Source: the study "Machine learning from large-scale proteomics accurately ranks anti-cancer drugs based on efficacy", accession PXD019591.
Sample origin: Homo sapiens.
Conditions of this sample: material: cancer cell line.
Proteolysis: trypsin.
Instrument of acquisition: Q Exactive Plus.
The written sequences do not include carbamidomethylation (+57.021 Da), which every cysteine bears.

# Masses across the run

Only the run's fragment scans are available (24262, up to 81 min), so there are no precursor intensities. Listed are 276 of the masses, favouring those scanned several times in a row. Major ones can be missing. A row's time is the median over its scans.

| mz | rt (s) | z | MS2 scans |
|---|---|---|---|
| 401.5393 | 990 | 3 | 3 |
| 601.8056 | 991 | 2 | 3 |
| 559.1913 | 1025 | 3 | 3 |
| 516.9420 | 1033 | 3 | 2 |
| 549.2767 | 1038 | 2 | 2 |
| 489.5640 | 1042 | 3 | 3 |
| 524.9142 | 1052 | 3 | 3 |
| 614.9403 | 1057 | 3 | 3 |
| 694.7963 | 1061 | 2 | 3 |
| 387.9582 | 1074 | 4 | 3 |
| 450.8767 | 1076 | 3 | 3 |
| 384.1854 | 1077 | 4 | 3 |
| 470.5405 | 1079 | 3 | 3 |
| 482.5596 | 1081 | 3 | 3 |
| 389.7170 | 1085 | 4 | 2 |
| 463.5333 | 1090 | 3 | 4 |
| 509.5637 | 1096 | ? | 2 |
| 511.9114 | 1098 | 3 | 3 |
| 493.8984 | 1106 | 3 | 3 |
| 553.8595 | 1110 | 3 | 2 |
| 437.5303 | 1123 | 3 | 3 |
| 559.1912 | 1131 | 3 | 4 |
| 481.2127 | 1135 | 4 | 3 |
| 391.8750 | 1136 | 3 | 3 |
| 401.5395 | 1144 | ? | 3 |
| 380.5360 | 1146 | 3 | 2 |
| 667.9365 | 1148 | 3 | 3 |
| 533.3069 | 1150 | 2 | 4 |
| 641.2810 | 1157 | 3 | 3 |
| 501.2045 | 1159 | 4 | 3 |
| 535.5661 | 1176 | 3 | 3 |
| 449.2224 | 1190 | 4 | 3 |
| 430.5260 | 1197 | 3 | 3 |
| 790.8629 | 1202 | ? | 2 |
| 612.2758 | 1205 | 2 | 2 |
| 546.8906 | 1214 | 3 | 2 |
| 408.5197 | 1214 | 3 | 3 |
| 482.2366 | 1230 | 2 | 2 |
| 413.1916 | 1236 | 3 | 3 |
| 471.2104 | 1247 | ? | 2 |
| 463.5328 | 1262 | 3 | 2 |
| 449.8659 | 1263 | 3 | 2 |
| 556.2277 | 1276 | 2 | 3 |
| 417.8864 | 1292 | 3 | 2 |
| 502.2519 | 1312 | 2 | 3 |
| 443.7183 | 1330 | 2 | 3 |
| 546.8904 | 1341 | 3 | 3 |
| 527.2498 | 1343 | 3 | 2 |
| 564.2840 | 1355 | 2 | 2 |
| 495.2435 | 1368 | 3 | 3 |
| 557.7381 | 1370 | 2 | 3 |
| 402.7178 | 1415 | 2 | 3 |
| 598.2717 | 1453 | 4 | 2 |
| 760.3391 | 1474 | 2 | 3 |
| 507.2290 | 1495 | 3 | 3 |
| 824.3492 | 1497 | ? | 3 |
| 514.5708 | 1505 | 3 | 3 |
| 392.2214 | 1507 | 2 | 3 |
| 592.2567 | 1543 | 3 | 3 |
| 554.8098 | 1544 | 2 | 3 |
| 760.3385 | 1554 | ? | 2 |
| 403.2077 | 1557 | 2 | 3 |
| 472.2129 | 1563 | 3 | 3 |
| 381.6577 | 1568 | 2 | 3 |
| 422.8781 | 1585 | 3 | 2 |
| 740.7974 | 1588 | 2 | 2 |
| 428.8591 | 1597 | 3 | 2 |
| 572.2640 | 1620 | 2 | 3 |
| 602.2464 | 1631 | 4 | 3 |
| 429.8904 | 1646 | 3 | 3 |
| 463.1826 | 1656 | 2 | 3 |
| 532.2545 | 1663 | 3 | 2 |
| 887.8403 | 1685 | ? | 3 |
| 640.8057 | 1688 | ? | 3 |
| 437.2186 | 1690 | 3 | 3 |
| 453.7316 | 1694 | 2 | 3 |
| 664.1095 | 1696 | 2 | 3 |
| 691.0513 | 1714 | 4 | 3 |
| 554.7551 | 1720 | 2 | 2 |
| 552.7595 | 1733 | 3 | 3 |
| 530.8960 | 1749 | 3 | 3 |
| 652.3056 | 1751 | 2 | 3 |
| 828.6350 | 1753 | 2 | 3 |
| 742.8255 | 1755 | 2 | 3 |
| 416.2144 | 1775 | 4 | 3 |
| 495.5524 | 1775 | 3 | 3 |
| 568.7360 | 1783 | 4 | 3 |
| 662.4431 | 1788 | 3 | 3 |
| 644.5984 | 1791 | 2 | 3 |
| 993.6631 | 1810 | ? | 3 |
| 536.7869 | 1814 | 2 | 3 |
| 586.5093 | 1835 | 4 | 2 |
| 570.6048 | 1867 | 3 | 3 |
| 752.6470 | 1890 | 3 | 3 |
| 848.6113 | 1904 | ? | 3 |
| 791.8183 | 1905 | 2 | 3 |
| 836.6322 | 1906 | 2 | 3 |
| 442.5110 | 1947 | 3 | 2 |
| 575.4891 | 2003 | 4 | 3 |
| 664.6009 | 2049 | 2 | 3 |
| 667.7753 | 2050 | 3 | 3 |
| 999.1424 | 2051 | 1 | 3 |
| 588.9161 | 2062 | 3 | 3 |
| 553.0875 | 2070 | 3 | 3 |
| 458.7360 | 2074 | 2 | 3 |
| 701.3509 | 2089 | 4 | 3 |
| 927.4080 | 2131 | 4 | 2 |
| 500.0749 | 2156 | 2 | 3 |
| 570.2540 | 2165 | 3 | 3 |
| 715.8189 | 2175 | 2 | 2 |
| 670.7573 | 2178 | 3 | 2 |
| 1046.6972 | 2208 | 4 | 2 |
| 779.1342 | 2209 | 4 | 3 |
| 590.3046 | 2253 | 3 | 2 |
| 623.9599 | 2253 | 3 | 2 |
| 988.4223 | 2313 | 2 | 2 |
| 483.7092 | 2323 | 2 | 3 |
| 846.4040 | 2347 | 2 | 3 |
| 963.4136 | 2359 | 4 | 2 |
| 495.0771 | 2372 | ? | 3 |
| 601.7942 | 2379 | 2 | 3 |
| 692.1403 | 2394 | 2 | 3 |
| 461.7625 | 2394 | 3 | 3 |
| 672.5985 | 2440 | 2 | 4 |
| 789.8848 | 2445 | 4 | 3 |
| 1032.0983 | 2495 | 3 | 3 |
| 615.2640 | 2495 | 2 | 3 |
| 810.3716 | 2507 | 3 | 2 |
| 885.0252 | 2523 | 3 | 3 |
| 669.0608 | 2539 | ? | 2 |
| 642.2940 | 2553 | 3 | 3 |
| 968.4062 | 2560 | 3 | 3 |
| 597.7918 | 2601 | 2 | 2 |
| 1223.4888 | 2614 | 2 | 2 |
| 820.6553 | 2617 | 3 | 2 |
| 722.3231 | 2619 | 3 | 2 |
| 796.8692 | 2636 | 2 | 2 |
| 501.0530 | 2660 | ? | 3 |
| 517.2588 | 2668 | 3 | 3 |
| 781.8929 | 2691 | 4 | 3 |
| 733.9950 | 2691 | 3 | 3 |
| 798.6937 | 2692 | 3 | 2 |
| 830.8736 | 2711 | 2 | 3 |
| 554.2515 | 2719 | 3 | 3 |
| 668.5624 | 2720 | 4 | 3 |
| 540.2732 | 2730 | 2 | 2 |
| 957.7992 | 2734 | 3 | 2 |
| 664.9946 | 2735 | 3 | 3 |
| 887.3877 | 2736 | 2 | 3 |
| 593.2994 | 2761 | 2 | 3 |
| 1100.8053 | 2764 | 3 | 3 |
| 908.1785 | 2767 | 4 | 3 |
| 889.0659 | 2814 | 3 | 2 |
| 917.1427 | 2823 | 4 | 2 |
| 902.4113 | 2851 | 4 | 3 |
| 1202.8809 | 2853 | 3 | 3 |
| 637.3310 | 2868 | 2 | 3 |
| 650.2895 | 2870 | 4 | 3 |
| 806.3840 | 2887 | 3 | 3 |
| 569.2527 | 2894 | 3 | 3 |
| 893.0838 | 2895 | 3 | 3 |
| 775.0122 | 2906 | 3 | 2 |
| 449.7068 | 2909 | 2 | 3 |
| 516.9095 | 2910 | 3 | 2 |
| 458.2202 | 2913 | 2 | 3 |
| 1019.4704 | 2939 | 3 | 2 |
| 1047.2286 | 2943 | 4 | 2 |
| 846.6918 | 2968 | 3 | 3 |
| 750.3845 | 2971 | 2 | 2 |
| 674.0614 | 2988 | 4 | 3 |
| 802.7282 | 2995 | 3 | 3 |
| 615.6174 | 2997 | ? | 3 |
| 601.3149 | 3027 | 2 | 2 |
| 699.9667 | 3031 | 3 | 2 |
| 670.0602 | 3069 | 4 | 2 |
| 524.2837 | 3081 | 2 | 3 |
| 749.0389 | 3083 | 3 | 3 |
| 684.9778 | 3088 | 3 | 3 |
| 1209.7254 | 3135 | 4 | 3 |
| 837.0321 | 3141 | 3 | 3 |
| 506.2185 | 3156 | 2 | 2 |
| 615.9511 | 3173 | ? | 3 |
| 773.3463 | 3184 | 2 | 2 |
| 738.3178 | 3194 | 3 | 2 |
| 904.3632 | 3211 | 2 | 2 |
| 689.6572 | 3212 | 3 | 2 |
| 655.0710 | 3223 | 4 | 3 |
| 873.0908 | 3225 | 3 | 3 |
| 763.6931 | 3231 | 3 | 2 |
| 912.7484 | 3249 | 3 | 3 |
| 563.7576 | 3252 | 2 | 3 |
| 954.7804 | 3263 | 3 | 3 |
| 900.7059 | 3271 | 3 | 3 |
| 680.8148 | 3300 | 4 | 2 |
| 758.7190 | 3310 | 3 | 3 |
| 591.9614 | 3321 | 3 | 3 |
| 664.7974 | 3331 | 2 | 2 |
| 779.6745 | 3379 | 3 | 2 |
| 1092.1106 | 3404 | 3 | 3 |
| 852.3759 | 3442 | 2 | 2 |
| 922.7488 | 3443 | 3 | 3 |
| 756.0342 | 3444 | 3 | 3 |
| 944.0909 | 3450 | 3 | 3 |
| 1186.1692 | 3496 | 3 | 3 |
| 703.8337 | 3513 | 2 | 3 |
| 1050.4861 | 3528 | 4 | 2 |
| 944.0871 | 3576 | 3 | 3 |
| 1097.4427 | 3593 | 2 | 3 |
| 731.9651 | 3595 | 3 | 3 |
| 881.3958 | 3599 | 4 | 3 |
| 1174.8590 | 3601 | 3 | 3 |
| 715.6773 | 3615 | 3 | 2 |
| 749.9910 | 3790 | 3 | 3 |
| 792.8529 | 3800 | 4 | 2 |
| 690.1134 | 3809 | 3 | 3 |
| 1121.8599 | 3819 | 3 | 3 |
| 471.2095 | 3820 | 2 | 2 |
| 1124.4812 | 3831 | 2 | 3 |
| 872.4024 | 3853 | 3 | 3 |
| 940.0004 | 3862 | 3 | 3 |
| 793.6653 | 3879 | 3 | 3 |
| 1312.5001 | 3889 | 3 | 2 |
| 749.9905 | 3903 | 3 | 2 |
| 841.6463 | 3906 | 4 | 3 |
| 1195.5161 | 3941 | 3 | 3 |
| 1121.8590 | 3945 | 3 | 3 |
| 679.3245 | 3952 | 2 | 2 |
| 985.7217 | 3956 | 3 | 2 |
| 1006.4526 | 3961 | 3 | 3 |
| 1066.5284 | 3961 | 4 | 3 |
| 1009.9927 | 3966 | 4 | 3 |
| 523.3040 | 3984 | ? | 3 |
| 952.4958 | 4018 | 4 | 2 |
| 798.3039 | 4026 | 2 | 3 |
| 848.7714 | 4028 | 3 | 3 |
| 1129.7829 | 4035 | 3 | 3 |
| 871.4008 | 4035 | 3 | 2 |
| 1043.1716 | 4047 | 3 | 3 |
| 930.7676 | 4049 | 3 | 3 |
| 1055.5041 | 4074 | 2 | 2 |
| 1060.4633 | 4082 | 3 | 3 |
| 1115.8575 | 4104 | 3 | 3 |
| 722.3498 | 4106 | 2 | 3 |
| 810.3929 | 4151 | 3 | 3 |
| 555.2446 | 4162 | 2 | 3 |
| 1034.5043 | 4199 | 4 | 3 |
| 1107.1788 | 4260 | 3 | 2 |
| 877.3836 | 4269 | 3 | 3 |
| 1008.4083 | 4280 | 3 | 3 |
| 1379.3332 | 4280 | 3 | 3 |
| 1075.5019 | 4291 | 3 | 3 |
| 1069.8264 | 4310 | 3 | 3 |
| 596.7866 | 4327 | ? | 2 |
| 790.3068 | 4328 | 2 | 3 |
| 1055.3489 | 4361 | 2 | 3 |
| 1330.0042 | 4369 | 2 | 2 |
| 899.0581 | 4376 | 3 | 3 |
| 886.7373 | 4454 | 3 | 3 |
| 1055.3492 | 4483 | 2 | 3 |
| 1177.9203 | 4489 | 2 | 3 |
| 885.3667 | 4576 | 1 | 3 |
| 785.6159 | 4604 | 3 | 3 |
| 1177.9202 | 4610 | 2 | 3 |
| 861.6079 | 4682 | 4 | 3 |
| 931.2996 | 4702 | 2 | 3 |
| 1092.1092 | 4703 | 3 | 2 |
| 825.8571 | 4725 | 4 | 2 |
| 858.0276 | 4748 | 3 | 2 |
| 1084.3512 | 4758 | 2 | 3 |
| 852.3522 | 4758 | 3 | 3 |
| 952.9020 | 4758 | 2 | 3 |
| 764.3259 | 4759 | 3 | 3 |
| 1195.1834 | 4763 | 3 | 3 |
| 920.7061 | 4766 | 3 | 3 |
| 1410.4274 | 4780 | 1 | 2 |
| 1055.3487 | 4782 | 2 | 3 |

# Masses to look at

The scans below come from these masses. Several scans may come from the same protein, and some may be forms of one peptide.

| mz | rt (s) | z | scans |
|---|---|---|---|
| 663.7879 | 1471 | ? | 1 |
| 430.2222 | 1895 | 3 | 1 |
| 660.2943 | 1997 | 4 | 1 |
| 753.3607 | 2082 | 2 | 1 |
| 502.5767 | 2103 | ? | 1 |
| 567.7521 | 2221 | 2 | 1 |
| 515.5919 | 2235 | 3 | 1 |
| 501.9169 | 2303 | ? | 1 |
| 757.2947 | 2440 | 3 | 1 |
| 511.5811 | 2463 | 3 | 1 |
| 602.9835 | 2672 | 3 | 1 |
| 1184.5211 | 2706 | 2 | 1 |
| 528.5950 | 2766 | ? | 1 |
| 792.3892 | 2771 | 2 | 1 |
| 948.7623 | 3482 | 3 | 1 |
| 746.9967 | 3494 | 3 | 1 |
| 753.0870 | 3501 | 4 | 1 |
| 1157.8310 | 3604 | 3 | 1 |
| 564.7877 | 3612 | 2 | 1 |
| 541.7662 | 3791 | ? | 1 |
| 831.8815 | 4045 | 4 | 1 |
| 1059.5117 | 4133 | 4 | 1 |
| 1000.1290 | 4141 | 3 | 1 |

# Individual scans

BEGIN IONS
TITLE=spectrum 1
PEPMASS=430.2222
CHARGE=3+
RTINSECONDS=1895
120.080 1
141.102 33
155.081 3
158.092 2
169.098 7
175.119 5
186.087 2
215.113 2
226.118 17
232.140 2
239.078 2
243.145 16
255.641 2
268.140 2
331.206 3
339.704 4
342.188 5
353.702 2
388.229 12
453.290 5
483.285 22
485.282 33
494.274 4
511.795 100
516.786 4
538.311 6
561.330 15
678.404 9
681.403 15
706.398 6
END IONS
Fragment matches:
y10++	511.795
y5	485.282
y9++	483.285
b3-H3PO4	226.118
y5++	243.145
y7	681.403
y11++	561.330
y4	388.229
b2-H3PO4	169.098
b7-H3PO4	706.398
internal GQR	342.188
y1	175.119
y3	331.206
internal PG	155.081
b7-H3PO4++	353.702
internal GQ	186.087
y1-NH3	158.092
y2-NH3	215.113
y2	232.140
b5-H3PO4++	255.641
a2	239.078
Best candidate: S[Phospho]VGQRPVPGVGR - 0.99

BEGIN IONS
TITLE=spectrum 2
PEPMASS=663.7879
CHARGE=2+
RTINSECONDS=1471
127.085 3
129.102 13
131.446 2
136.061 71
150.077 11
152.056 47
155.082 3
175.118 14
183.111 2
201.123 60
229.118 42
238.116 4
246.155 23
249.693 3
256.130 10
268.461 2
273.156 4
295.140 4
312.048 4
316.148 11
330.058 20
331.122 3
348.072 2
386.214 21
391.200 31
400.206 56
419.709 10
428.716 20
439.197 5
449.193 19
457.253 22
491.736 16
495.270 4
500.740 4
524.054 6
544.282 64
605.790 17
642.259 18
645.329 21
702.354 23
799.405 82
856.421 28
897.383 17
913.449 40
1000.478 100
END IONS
Fragment matches:
y12-H3PO4	1000.478
y9-H3PO4	799.405
y6-H3PO4	544.282
a2	201.123
y9-H3PO4++	400.206
b2	229.118
y11-H3PO4	913.449
y10-H3PO4	856.421
y2	246.155
y8-H3PO4	702.354
y5-H3PO4	457.253
y7-H3PO4	645.329
y4-H3PO4	386.214
y10-H3PO4++	428.716
y9++	449.193
y6	642.259
y9	897.383
y1	175.118
b3	316.148
internal PGT	256.130
y12-H3PO4++	500.740
internal PGT-H2O	238.116
internal GP	155.082
internal ESGG	331.122
internal GP-CO	127.085
Best candidate: VESGGPGTSAAS[Phospho]AR - 0.99

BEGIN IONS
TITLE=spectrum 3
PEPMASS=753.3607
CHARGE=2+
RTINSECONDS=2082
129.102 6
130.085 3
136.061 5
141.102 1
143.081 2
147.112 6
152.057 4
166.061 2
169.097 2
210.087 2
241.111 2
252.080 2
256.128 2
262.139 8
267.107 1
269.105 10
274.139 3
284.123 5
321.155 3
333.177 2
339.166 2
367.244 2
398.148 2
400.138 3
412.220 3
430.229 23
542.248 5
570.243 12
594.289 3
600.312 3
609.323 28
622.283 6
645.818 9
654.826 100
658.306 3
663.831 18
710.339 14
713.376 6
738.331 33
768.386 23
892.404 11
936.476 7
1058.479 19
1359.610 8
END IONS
Fragment matches:
b6	738.331
y8	768.386
y4	430.229
b10-H2O	1058.479
a6	710.339
b4	570.243
b8	892.404
y2	262.139
b13	1359.610
y10	936.476
y1	147.112
y1-H2O	129.102
internal PAD	284.123
a4	542.248
y4-H2O	412.220
y1-NH3	130.085
b2	400.138
internal SPA	256.128
internal PGPS	339.166
y3	333.177
Best candidate: Y[Phospho]RGLPAPGPSPADK - 0.99

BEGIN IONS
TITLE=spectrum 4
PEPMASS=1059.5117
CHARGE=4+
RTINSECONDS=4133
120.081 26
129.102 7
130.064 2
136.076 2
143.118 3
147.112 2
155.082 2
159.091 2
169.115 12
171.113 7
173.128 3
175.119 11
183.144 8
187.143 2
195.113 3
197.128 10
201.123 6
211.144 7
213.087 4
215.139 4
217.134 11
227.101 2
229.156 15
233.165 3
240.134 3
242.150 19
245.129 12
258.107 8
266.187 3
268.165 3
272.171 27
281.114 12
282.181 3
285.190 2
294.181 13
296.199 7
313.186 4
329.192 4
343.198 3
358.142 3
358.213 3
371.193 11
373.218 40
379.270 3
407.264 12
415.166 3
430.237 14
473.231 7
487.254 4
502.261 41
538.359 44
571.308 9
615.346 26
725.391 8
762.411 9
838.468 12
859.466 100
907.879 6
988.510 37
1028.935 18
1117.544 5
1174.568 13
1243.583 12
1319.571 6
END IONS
Fragment matches:
y7	859.466
y4	502.261
y3	373.218
y8	988.510
y2	272.171
imm(F)	120.081
y5	615.346
internal IQ	242.150
y7++	430.237
y10	1174.568
b8-H2O	838.468
y11-H3PO4	1243.583
internal PF	245.129
internal IQE	371.193
y1	175.119
internal PF-CO	217.134
internal TI-H2O	197.128
y6	762.411
b5	571.308
internal QE	258.107
b3-H2O	296.199
internal PL	211.144
b2	201.123
y23-NH3++	1319.571
y15++	907.879
y9	1117.544
internal TI	215.139
internal EPFI	487.254
internal PFI	358.213
a2	173.128
internal TIQ	343.198
internal APL	282.181
internal PG	155.082
internal EP	227.101
internal TI-CO	187.143
Best candidate: VTIQELTAPLLTTAQAKPGETQEEETNS[Phospho]GEEPFIETPR - 0.45; alternatively VTIQELTAPLLTTAQAKPGETQEEET[Phospho]NSGEEPFIETPR - 0.20; alternatively VTIQELT[Phospho]APLLTTAQAKPGETQEEETNSGEEPFIETPR - 0.10; alternatively VTIQELTAPLLTTAQAKPGET[Phospho]QEEETNSGEEPFIETPR - 0.05
Positional isomers that this scan does not fully resolve.

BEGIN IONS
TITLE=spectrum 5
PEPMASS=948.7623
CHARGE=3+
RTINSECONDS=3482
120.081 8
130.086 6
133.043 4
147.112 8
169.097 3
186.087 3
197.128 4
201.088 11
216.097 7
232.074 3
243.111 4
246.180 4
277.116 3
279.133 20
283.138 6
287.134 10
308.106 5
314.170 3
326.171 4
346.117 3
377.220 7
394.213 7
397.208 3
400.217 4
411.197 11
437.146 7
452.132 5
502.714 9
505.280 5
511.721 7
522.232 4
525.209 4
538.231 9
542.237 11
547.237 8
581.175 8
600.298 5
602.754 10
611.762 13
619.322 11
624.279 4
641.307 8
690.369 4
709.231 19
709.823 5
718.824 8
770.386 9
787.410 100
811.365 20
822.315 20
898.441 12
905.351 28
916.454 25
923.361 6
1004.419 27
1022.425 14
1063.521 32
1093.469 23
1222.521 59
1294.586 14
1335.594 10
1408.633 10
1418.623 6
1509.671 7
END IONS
Fragment matches:
y7	787.410
b10	1222.521
y9	1063.521
b7-H2O	905.351
b8-H2O	1004.419
y8	916.454
b9	1093.469
b14++	811.365
b6	822.315
b5	709.231
b8	1022.425
y11	1294.586
b10++	611.762
y8-H2O	898.441
internal PANQM	542.237
internal PANQ	411.197
internal AE	201.088
y5	619.322
b10-H2O++	602.754
b11	1335.594
internal TNA	287.134
y12	1408.633
b9-H2O++	538.231
y7-NH3	770.386
b8-H2O++	502.714
internal PANQMV	641.307
b12++	718.824
y1	147.112
b9++	547.237
imm(F)	120.081
b4	581.175
internal TN	216.097
internal CFE	437.146
y13	1509.671
b8++	511.721
y7++	394.213
y3	377.220
b7	923.361
internal PAN	283.138
y1-NH3	130.086
b12-H2O	1418.623
b12-H2O++	709.823
b3	452.132
y4	505.280
internal CF	308.106
y2	246.180
imm(C(cam))	133.043
internal ITNA	400.217
internal NA	186.087
b5-H2O++	346.117
internal FE	277.116
internal PA	169.097
internal AEI	314.170
internal AC	232.074
Best candidate: AY[Phospho]HEQLTVAEITNACFEPANQMVK - 0.99

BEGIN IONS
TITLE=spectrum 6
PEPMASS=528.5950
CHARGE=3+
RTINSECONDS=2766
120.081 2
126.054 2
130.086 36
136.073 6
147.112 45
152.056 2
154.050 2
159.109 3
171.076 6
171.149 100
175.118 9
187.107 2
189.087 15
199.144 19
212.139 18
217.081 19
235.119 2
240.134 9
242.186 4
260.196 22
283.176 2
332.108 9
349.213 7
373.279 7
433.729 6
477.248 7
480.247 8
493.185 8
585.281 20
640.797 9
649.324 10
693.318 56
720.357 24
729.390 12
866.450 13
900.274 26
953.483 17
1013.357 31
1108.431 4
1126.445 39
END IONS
Fragment matches:
a2	171.149
y11++	693.318
y1	147.112
y1-NH3	130.086
y2	260.196
y9++	585.281
b2	199.144
internal SE	217.081
y7	953.483
internal TS	189.087
y6	866.450
y5	729.390
y10-H2O++	640.797
internal SED	332.108
y7++	477.248
y3	373.279
internal TS-H2O	171.076
imm(Y)	136.073
y6++	433.729
y2-H2O	242.186
internal VS	187.107
Best candidate: VVSEDTSHY[Phospho]ILIK - 0.99

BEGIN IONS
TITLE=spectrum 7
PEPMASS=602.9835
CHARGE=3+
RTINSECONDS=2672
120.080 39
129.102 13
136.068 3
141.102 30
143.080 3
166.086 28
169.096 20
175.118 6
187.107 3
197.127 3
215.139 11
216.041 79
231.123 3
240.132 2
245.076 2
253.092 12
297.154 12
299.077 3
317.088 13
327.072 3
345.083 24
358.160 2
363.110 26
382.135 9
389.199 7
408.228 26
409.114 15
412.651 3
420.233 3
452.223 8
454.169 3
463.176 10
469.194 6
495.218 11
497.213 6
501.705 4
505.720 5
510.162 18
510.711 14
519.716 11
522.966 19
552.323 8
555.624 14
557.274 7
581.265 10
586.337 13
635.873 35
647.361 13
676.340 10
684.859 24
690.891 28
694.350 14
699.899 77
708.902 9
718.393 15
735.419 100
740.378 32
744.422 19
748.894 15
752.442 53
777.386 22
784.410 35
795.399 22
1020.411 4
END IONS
Fragment matches:
y7-NH3	735.419
y13-H3PO4++	699.899
y7	752.442
y12-H3PO4++	635.873
y14++	784.410
y13-NH3++	740.378
y12++	684.859
y13++	748.894
y15+++	555.624
y11-H3PO4++	586.337
internal PAQ	297.154
y2	215.139
y12-NH3++	676.340
internal PAQVR	552.323
y10++	557.274
b2	143.080
y2-H2O	197.127
b3	240.132
Best candidate: AAPAQVRPPS[Phospho]PGNIRPV - 0.99

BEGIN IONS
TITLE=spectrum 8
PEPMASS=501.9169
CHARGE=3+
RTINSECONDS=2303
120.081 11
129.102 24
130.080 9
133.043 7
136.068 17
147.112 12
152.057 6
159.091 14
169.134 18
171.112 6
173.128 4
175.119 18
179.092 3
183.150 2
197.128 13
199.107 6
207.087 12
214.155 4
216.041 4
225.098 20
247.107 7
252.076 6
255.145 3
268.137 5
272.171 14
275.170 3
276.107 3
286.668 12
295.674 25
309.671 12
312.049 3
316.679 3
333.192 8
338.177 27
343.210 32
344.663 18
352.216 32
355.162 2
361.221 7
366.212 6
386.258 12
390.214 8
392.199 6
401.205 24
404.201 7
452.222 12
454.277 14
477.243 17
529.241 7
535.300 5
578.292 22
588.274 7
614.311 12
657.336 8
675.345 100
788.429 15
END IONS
Fragment matches:
y6	675.345
y6++	338.177
y1-H2O	129.102
y5	578.292
b2	225.098
y4	477.243
y7	788.429
imm(W)	159.091
b2-H2O	207.087
y1	147.112
b6-H3PO4++	309.671
y3	390.214
y6-H2O	657.336
y2	333.192
internal PTSGW	529.241
b7-H3PO4++	366.212
Best candidate: HSS[Phospho]KPVLPTSGWK - 0.85; alternatively HS[Phospho]SKPVLPTSGWK - 0.10
Positional isomers that this scan does not fully resolve.

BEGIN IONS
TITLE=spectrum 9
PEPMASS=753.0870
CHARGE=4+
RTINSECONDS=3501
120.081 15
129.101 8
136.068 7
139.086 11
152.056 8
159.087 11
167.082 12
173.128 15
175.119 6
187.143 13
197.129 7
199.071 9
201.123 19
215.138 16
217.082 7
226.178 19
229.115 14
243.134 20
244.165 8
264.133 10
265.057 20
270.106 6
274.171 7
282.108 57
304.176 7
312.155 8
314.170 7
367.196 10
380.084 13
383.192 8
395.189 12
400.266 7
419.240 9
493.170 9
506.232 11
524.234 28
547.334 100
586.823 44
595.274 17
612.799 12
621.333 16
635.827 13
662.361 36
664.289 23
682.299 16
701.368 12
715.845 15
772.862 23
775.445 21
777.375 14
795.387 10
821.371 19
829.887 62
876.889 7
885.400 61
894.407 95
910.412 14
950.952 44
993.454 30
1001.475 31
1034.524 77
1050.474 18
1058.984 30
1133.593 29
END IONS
Fragment matches:
y4	547.334
y15++	894.407
y9	1034.524
y14++	829.887
y15-H2O++	885.400
b3-H3PO4	282.108
y16++	950.952
y5	662.361
y17++	1001.475
y18++	1058.984
y10	1133.593
b5-H3PO4	524.234
y13++	772.862
y6	775.445
internal LE	243.134
b2	265.057
internal SL	201.123
y14-NH3++	821.371
y18-NH3++	1050.474
b6-H3PO4	595.274
b7-H3PO4	682.299
internal TL	215.138
imm(F)	120.081
y12++	715.845
internal SL-CO	173.128
b9-H3PO4	910.412
internal TL-CO	187.143
b3	380.084
y11++	635.827
b4-H3PO4	395.189
b2-H3PO4	167.082
b8-H3PO4	795.387
internal DT-H2O	199.071
b4	493.170
y1-H2O	129.101
y2	244.165
internal FR	304.176
internal TL-H2O	197.129
y4++	274.171
internal LEA	314.170
y3	400.266
internal DT	217.082
Best candidate: S[Phospho]PDLEASLDTLENNCHVGSDIDFRPK - 0.99

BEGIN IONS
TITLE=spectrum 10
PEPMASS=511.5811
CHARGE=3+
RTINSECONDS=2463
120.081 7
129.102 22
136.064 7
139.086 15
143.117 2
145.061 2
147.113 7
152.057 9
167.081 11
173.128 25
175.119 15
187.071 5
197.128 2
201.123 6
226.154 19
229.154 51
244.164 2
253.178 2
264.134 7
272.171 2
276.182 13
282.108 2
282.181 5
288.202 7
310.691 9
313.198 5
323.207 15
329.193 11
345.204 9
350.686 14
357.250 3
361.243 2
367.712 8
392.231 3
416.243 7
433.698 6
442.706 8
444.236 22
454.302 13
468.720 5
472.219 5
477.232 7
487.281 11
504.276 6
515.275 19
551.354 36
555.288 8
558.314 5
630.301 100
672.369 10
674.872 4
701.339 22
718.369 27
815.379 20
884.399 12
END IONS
Fragment matches:
b6	630.301
y2	229.154
y5	551.354
b4	444.236
b7	701.339
b8	815.379
b5	515.275
internal PK	226.154
internal PPK	323.207
y5++	276.182
y4	454.302
b9-H3PO4	884.399
a5	487.281
y6-H3PO4++	310.691
y7-H3PO4++	367.712
b9-H3PO4++	442.706
a4	416.243
b2-NH3++	120.081
b3	313.198
internal AD	187.071
y3	357.250
Best candidate: RVGMADANS[Phospho]PPKPL - 0.99

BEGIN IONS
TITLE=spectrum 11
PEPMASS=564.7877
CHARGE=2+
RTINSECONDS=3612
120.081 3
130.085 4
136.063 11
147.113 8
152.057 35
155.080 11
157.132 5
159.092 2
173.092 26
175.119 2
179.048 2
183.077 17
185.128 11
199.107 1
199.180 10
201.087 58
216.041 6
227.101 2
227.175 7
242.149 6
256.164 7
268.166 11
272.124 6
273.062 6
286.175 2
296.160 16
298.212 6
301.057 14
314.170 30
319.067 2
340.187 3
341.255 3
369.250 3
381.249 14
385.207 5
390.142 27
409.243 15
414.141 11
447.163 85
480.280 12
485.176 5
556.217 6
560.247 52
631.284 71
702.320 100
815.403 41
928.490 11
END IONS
Fragment matches:
y6	702.320
y3	447.163
y5	631.284
b2	201.087
y4	560.247
y7	815.403
b3	314.170
y2	390.142
a2	173.092
b2-H2O	183.077
b3-H2O	296.160
b4-H2O	409.243
internal GY[Phospho]	301.057
b5-H2O	480.280
internal LGY[Phospho]	414.141
internal AL	185.128
y8	928.490
internal LL-CO	199.180
y1	147.113
internal LAA	256.164
internal LL	227.175
internal ALL	298.212
imm(Y(ph))	216.041
internal GY[Phospho]-CO	273.062
internal ALG	242.149
internal ALGY[Phospho]	485.176
internal AL-CO	157.132
y1-NH3	130.085
internal ALLA	369.250
a3	286.175
Best candidate: EALLAALGY[Phospho]K - 0.99

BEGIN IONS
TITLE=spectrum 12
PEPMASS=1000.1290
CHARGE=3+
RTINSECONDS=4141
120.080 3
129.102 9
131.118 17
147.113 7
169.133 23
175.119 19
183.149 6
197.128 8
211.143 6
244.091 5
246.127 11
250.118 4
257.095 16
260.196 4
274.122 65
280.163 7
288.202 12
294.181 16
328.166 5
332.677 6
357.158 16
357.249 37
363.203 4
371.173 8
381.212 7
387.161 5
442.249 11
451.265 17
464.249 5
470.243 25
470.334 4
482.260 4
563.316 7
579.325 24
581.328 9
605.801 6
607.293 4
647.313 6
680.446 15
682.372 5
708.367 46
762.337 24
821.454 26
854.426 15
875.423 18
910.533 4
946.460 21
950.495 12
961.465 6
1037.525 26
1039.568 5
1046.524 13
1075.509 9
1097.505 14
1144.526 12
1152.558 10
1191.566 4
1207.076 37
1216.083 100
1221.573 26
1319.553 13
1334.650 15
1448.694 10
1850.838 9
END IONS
Fragment matches:
y22-H3PO4++	1216.083
b2	274.122
y5	708.367
y8	1037.525
y6	821.454
y10-H3PO4	1221.573
b4	470.243
y4	579.325
internal PV-CO	169.133
y1	175.119
y3	451.265
internal PVP	294.181
internal CPV	357.158
y11-H3PO4	1334.650
y10	1319.553
y7	950.495
y2	288.202
a2	246.127
a4	442.249
y9	1152.558
y12-H3PO4	1448.694
y16-H3PO4	1850.838
internal PPVSTV	581.328
internal PV	197.128
b3	371.173
internal PPVS	381.212
internal EN	244.091
internal PPVST	482.260
Best candidate: ICPVPPVSTVTGDENIS[Phospho]DSEIEQYLR - 0.99

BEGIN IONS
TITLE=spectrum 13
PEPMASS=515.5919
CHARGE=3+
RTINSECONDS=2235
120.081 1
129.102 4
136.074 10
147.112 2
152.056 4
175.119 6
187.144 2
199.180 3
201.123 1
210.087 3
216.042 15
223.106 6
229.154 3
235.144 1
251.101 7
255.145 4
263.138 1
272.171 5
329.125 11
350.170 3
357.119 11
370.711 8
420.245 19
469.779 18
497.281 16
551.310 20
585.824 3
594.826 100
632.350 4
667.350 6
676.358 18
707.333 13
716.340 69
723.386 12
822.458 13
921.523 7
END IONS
Fragment matches:
y10++	594.826
y11++	716.340
y9++	551.310
y7++	420.245
y8++	469.779
y4	497.281
imm(Y(ph))	216.042
y11-H2O++	707.333
y7-NH3	822.458
y6-NH3	723.386
b2	357.119
a2	329.125
imm(Y)	136.074
y6++	370.711
y8-NH3	921.523
internal SY	251.101
y1	175.119
internal SY-CO	223.106
y2	272.171
y2-NH3	255.145
y10-H2O++	585.824
internal SYV	350.170
internal YV-CO	235.144
internal YV	263.138
Best candidate: IY[Phospho]SYVVSRPQPR - 0.99

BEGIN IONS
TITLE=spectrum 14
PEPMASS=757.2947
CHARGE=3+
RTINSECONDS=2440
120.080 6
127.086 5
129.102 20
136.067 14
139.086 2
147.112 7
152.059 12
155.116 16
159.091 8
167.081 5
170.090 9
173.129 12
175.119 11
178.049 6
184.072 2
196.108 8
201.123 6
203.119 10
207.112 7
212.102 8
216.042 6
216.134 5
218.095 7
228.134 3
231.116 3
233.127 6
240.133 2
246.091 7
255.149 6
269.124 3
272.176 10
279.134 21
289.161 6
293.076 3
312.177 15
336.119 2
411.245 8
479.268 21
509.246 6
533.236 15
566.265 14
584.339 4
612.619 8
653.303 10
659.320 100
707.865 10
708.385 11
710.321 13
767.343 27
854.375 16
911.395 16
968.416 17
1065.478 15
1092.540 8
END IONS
Fragment matches:
y9	767.343
y12	968.416
y11	911.395
y10	854.375
y13	1065.478
y13++	533.236
y6	566.265
y8	710.321
y1	175.119
y7	653.303
internal GGP	212.102
b2	246.091
a2	218.095
y5	509.246
imm(Y(ph))	216.042
y3	289.161
internal GPGG	269.124
Best candidate: NMGGPY[Phospho]GGGNYGPGGSGGSGGYGGR - 0.60; alternatively NMGGPYGGGNY[Phospho]GPGGSGGSGGYGGR - 0.35
Positional isomers that this scan does not fully resolve.

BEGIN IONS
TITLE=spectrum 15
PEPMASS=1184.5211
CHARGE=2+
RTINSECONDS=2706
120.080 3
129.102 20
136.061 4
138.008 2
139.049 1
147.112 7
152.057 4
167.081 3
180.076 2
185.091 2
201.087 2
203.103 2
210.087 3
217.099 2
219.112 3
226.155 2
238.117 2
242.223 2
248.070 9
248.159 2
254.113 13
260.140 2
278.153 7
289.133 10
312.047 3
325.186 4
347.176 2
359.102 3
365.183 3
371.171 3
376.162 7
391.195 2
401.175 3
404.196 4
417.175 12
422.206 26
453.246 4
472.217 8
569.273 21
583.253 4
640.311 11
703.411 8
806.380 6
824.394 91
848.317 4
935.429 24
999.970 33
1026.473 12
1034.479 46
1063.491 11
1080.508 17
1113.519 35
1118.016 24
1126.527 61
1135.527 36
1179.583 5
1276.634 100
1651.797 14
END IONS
Fragment matches:
y12	1276.634
y8	824.394
y19-H3PO4++	1034.479
prec-H3PO4++	1135.527
y18++	999.970
y4	422.206
y9-NH3	935.429
y5	569.273
y1-H2O	129.102
y10	1080.508
y15	1651.797
y6	640.311
y10-NH3	1063.491
internal CK	289.133
internal SC	248.070
internal SCK	376.162
y2	278.153
y1	147.112
y8-H2O	806.380
y11	1179.583
internal PVQ	325.186
internal PVQQ	453.246
y4-H2O	404.196
imm(F)	120.080
internal FA	219.112
y3	365.183
internal AE	201.087
b2-H2O	185.091
y2-H2O	260.140
b2	203.103
y3-H2O	347.176
internal KP	226.155
Best candidate: TTS[Phospho]FAESCKPVQQPSAFGSMK - 0.95

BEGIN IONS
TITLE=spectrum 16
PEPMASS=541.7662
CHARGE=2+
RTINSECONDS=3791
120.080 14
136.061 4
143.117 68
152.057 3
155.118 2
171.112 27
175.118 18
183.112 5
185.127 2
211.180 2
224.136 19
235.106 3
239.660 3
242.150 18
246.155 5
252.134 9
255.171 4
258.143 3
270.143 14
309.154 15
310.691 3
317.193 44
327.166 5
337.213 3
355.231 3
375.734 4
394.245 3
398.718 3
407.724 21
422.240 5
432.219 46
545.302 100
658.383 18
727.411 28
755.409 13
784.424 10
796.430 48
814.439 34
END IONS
Fragment matches:
y5	545.302
a2	143.117
y4	432.219
y3	317.193
y8-H3PO4	814.439
y7-H3PO4	727.411
b2	171.112
y8-H3PO4++	407.724
y1	175.118
y6	658.383
b4-H3PO4	327.166
y2	246.155
b3	258.143
Best candidate: GLSS[Phospho]ILDAAR - 0.98

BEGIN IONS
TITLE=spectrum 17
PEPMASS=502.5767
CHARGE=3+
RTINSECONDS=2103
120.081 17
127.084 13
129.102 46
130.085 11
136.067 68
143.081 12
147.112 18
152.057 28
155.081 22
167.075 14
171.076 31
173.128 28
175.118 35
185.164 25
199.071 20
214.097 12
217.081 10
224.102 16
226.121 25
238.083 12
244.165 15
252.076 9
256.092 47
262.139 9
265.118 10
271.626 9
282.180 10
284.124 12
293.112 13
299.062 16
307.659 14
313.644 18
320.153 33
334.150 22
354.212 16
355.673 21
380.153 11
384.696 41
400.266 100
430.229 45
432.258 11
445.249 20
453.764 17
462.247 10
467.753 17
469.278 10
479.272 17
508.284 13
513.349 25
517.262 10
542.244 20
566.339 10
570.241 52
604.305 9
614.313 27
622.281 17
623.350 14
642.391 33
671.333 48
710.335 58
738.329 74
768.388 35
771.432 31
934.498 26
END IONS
Same neutral mass as scan 3, at another charge and at about the same time. Shared peaks include that scan's b4, b6, y1, y2, y4 and y8.
Fragment matches:
b6	738.329
a6	710.335
b4	570.241
y7	671.333
y1-H2O	129.102
y4	430.229
y8++	384.696
y8	768.388
y6	614.313
b5++	334.150
a4	542.244
y1	147.112
y6++	307.659
internal PAD	284.124
y1-NH3	130.085
y5	517.262
internal LPA	282.180
y2	262.139
Best candidate: Y[Phospho]RGLPAPGPSPADK - 0.99

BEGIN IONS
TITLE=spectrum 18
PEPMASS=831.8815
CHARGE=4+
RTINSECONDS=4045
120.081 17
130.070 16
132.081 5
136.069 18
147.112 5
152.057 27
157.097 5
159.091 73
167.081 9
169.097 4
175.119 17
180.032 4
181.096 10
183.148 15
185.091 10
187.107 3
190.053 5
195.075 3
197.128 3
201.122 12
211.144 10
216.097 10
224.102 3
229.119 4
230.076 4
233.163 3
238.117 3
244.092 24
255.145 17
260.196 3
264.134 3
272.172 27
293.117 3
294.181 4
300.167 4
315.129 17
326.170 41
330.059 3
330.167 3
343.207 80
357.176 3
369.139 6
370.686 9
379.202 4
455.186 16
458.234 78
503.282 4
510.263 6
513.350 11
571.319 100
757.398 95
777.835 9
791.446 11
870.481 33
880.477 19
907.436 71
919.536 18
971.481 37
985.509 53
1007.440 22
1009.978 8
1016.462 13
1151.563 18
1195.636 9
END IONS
Fragment matches:
y5	571.319
y6	757.398
y3	343.207
y4	458.234
imm(W)	159.091
y8	985.509
internal PID	326.170
y7	870.481
y2	272.172
b2	244.092
b3	315.129
y1	175.119
y2-NH3	255.145
b5-H3PO4	455.186
internal PI-CO	183.148
internal ID-CO	201.122
a2	216.097
internal PI	211.144
internal PS	185.091
y10	1195.636
y6-NH3++	370.686
internal PS-H2O	167.081
b4-NH3	369.139
internal PS-CO	157.097
internal ID	229.119
internal AP	169.097
y6++	379.202
Best candidate: NEAAS[Phospho]PGSGGGGGGLGPGAHGYGPSPIDLWLDAPR - 0.70; alternatively NEAASPGSGGGGGGLGPGAHGYGPS[Phospho]PIDLWLDAPR - 0.10; alternatively NEAASPGS[Phospho]GGGGGGLGPGAHGYGPSPIDLWLDAPR - 0.05; alternatively NEAASPGSGGGGGGLGPGAHGY[Phospho]GPSPIDLWLDAPR - 0.05
Positional isomers that this scan does not fully resolve.

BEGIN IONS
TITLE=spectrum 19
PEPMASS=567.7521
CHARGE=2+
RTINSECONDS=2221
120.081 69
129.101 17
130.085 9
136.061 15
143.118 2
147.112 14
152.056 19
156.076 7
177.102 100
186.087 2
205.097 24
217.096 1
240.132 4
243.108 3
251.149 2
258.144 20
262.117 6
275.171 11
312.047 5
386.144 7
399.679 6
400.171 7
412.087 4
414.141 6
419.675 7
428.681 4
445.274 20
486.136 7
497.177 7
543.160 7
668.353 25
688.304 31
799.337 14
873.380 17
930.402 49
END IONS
Fragment matches:
a2	177.102
imm(F)	120.081
y8	930.402
y5	688.304
b2	205.097
y2-NH3	258.144
y4	445.274
y1-H2O	129.101
y7	873.380
y1	147.112
y6-NH3	799.337
y2	275.171
y1-NH3	130.085
internal GGQY[Phospho]	486.136
y6-NH3++	400.171
internal Y[Phospho]GI	414.141
b3	262.117
y7-NH3++	428.681
internal GGQ	243.108
internal GQ	186.087
Best candidate: GFGGQY[Phospho]GIQK - 0.99

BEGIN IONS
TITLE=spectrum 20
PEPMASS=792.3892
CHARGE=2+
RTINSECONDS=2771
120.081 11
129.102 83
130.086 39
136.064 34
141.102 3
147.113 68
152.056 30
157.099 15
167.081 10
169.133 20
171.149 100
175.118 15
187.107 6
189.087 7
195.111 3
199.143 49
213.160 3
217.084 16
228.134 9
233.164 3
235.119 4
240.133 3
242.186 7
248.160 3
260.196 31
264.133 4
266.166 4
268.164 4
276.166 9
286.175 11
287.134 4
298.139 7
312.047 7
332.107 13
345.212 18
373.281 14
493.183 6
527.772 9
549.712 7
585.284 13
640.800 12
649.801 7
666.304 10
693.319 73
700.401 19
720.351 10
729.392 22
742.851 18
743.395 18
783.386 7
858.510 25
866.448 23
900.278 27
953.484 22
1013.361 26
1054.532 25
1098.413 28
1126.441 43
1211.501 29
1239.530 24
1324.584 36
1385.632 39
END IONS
Same neutral mass as scan 6, in a different charge state and at about the same time. Shared peaks include that scan's y1, y2, y3, y5, y6, y7, y9++ and y11++.
Fragment matches:
a2	171.149
y1-H2O	129.102
y11++	693.319
y1	147.113
b2	199.143
y11	1385.632
y1-NH3	130.086
b11	1324.584
y2	260.196
b10	1211.501
b9	1098.413
y8	1054.532
y6	866.448
y7	953.484
y5	729.392
prec-H3PO4++	743.395
y12++	742.851
internal SE	217.084
y3	373.281
y9++	585.284
internal SED	332.107
y10-H2O++	640.800
b3	286.175
y8++	527.772
prec-H2O++	783.386
y2-H2O	242.186
b9++	549.712
y10++	649.801
internal TS	189.087
internal VS	187.107
b3-H2O	268.164
Best candidate: VVSEDTSHY[Phospho]ILIK - 0.99

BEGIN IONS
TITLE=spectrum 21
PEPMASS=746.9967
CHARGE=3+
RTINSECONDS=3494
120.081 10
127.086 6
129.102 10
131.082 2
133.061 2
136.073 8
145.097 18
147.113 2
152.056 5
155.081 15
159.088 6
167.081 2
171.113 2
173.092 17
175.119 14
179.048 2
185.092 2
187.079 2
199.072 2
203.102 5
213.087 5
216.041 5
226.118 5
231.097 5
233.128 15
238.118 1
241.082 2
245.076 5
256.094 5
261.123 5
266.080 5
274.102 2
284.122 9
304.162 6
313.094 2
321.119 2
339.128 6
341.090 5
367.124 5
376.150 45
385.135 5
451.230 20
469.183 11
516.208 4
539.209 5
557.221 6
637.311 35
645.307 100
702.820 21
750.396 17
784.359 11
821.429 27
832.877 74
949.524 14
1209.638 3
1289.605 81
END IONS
Fragment matches:
y9++	645.307
y9	1289.605
y12++	832.877
internal PYD	376.150
y4	637.311
y6	821.429
y10++	702.820
y3	451.230
a2	145.097
b2	173.092
y5	750.396
internal PY-CO	233.128
b2-H2O	155.081
y1	175.119
y7	949.524
y11++	784.359
internal PY[Phospho]K	469.183
imm(F)	120.081
b3-H2O	284.122
y2	304.162
b6-H2O	557.221
internal PY	261.123
internal PY[Phospho]	341.090
internal DP	213.087
internal TE-CO	203.102
y3++	226.118
internal TE	231.097
internal ED	245.076
internal DGT-H2O	256.094
imm(Y(ph))	216.041
internal DGT	274.102
internal DP-CO	185.092
internal PY[Phospho]-CO	313.094
Best candidate: ATEDGTPYDPY[Phospho]KALWFER - 0.99

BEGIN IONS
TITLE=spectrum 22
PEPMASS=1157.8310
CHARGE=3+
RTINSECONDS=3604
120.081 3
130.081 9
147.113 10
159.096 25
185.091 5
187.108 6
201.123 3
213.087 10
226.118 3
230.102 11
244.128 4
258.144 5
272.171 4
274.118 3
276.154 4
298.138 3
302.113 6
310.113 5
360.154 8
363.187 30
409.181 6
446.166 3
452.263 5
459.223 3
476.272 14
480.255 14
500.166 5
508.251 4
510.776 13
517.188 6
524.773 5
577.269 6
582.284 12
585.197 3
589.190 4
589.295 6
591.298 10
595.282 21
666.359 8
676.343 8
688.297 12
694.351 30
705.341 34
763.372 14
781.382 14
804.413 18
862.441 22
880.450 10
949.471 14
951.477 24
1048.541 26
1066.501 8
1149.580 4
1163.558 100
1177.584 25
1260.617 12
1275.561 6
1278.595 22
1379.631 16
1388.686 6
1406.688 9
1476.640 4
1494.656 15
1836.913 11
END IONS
Fragment matches:
y10	1163.558
y6	705.341
b7	694.351
y3	363.187
b11-H3PO4	1048.541
b12-H3PO4	1177.584
y8	951.477
y11	1278.595
b9-H2O	862.441
b6	595.282
y7	804.413
y12	1379.631
y13	1494.656
b8-H2O	763.372
y4	476.272
b10-H3PO4	949.471
b8	781.382
b5	480.255
internal PDFVND	688.297
y10++	582.284
y5	591.298
internal DP	213.087
y1	147.113
b9	880.450
b14-H3PO4	1406.688
y9	1066.501
a7	666.359
internal PDF	360.154
b7-H2O	676.343
b6-H2O	577.269
b2	187.108
b12	1275.561
internal VGHD	409.181
internal DW	302.113
b12-H3PO4++	589.295
a5	452.263
internal DP-CO	185.091
b11-H3PO4++	524.773
internal GHD	310.113
y2-H2O	258.144
y13-H2O	1476.640
y2	276.154
internal DW-CO	274.118
imm(F)	120.081
internal PDFV	459.223
internal IS	201.123
Best candidate: SVVGHDVSVS[Phospho]VETQGDDWDTDPDFVNDISEK - 0.98

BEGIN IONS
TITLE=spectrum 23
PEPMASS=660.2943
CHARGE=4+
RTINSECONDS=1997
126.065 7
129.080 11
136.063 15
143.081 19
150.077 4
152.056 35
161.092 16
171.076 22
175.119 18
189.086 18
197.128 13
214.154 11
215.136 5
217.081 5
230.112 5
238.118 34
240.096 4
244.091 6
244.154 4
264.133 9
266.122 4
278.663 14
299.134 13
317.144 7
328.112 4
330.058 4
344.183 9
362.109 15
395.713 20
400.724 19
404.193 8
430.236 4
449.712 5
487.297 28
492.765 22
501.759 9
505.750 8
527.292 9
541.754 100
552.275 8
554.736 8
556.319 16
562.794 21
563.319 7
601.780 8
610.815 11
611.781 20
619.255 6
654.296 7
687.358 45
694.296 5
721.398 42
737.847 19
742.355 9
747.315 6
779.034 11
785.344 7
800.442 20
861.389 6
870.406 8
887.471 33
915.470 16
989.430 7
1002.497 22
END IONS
Fragment matches:
y6-H3PO4	687.358
y4	487.297
b2-H2O	171.076
y9-H3PO4	1002.497
y7-H3PO4	800.442
y7-H3PO4++	400.724
y14-H3PO4++	737.847
y1	175.119
b2	189.086
a2	161.092
y8-H3PO4	915.470
y5-H3PO4	556.319
y5-H3PO4++	278.663
b3-H2O	299.134
y6-H3PO4++	344.183
y9-H3PO4++	501.759
y16-H3PO4++	870.406
y10-H3PO4++	552.275
b3	317.144
y6	785.344
y5	654.296
y7++	449.712
b4	430.236
y4++	244.154
Best candidate: STQIENQHQGAQDTSDLMS[Phospho]PSKR - 0.99

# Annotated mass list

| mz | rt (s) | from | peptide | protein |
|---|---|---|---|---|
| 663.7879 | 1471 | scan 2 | VESGGPGTSAAS[Phospho]AR | MMTAG2 |
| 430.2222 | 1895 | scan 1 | S[Phospho]VGQRPVPGVGR | MYO1F |
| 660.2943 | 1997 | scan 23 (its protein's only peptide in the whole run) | STQIENQHQGAQDTSDLMS[Phospho]PSKR | INTS10 (rests on one peptide) |
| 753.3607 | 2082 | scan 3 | Y[Phospho]RGLPAPGPSPADK | WAS |
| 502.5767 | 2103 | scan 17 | Y[Phospho]RGLPAPGPSPADK | WAS |
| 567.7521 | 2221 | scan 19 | GFGGQY[Phospho]GIQK | HCLS1 |
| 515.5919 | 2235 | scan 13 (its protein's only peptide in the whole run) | IY[Phospho]SYVVSRPQPR | FAF2 (rests on one peptide) |
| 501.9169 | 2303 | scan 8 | HSS[Phospho]KPVLPTSGWK (site uncertain) | MTMR12 |
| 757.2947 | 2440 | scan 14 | NMGGPY[Phospho]GGGNYGPGGSGGSGGYGGR (site uncertain) | HNRNPA2B1 |
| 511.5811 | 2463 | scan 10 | RVGMADANS[Phospho]PPKPL | DNMT1 |
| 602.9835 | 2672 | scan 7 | AAPAQVRPPS[Phospho]PGNIRPV | MAP7 |
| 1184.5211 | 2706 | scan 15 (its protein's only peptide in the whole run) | TTS[Phospho]FAESCKPVQQPSAFGSMK | GSK3B (rests on one peptide) |
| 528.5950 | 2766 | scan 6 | VVSEDTSHY[Phospho]ILIK | ERCC5 |
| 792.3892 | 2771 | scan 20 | VVSEDTSHY[Phospho]ILIK | ERCC5 |
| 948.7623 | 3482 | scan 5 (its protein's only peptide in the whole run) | AY[Phospho]HEQLTVAEITNACFEPANQMVK | TUBA1C (rests on one peptide) |
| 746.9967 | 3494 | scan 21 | ATEDGTPYDPY[Phospho]KALWFER | OSBP |
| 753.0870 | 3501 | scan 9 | S[Phospho]PDLEASLDTLENNCHVGSDIDFRPK | CHAF1A |
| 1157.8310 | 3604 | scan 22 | SVVGHDVSVS[Phospho]VETQGDDWDTDPDFVNDISEK | HCLS1 |
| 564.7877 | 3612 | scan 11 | EALLAALGY[Phospho]K | MMTAG2 |
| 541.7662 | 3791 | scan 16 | GLSS[Phospho]ILDAAR | ARHGEF1 |
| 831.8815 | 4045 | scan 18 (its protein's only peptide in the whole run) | NEAAS[Phospho]PGSGGGGGGLGPGAHGYGPSPIDLWLDAPR (site uncertain) | HOXA10 (rests on one peptide) |
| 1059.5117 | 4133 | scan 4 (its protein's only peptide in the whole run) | VTIQELTAPLLTTAQAKPGETQEEETNS[Phospho]GEEPFIETPR (only a guess) | BECN1, if the peptide is right (rests on one peptide) |
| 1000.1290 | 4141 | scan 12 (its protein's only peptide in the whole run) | ICPVPPVSTVTGDENIS[Phospho]DSEIEQYLR | BRF2 (rests on one peptide) |

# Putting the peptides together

- Scans 2 and 11: 2 peptides of Multiple myeloma tumor-associated protein 2 (MMTAG2, Q9BU76). These scans cover residues 76-85 and 153-166 of its 263 residues.
- Scans 19 and 22: 2 peptides of Hematopoietic lineage cell-specific protein (HCLS1, P14317). These scans cover residues 4-34 and 193-202 of its 486 residues.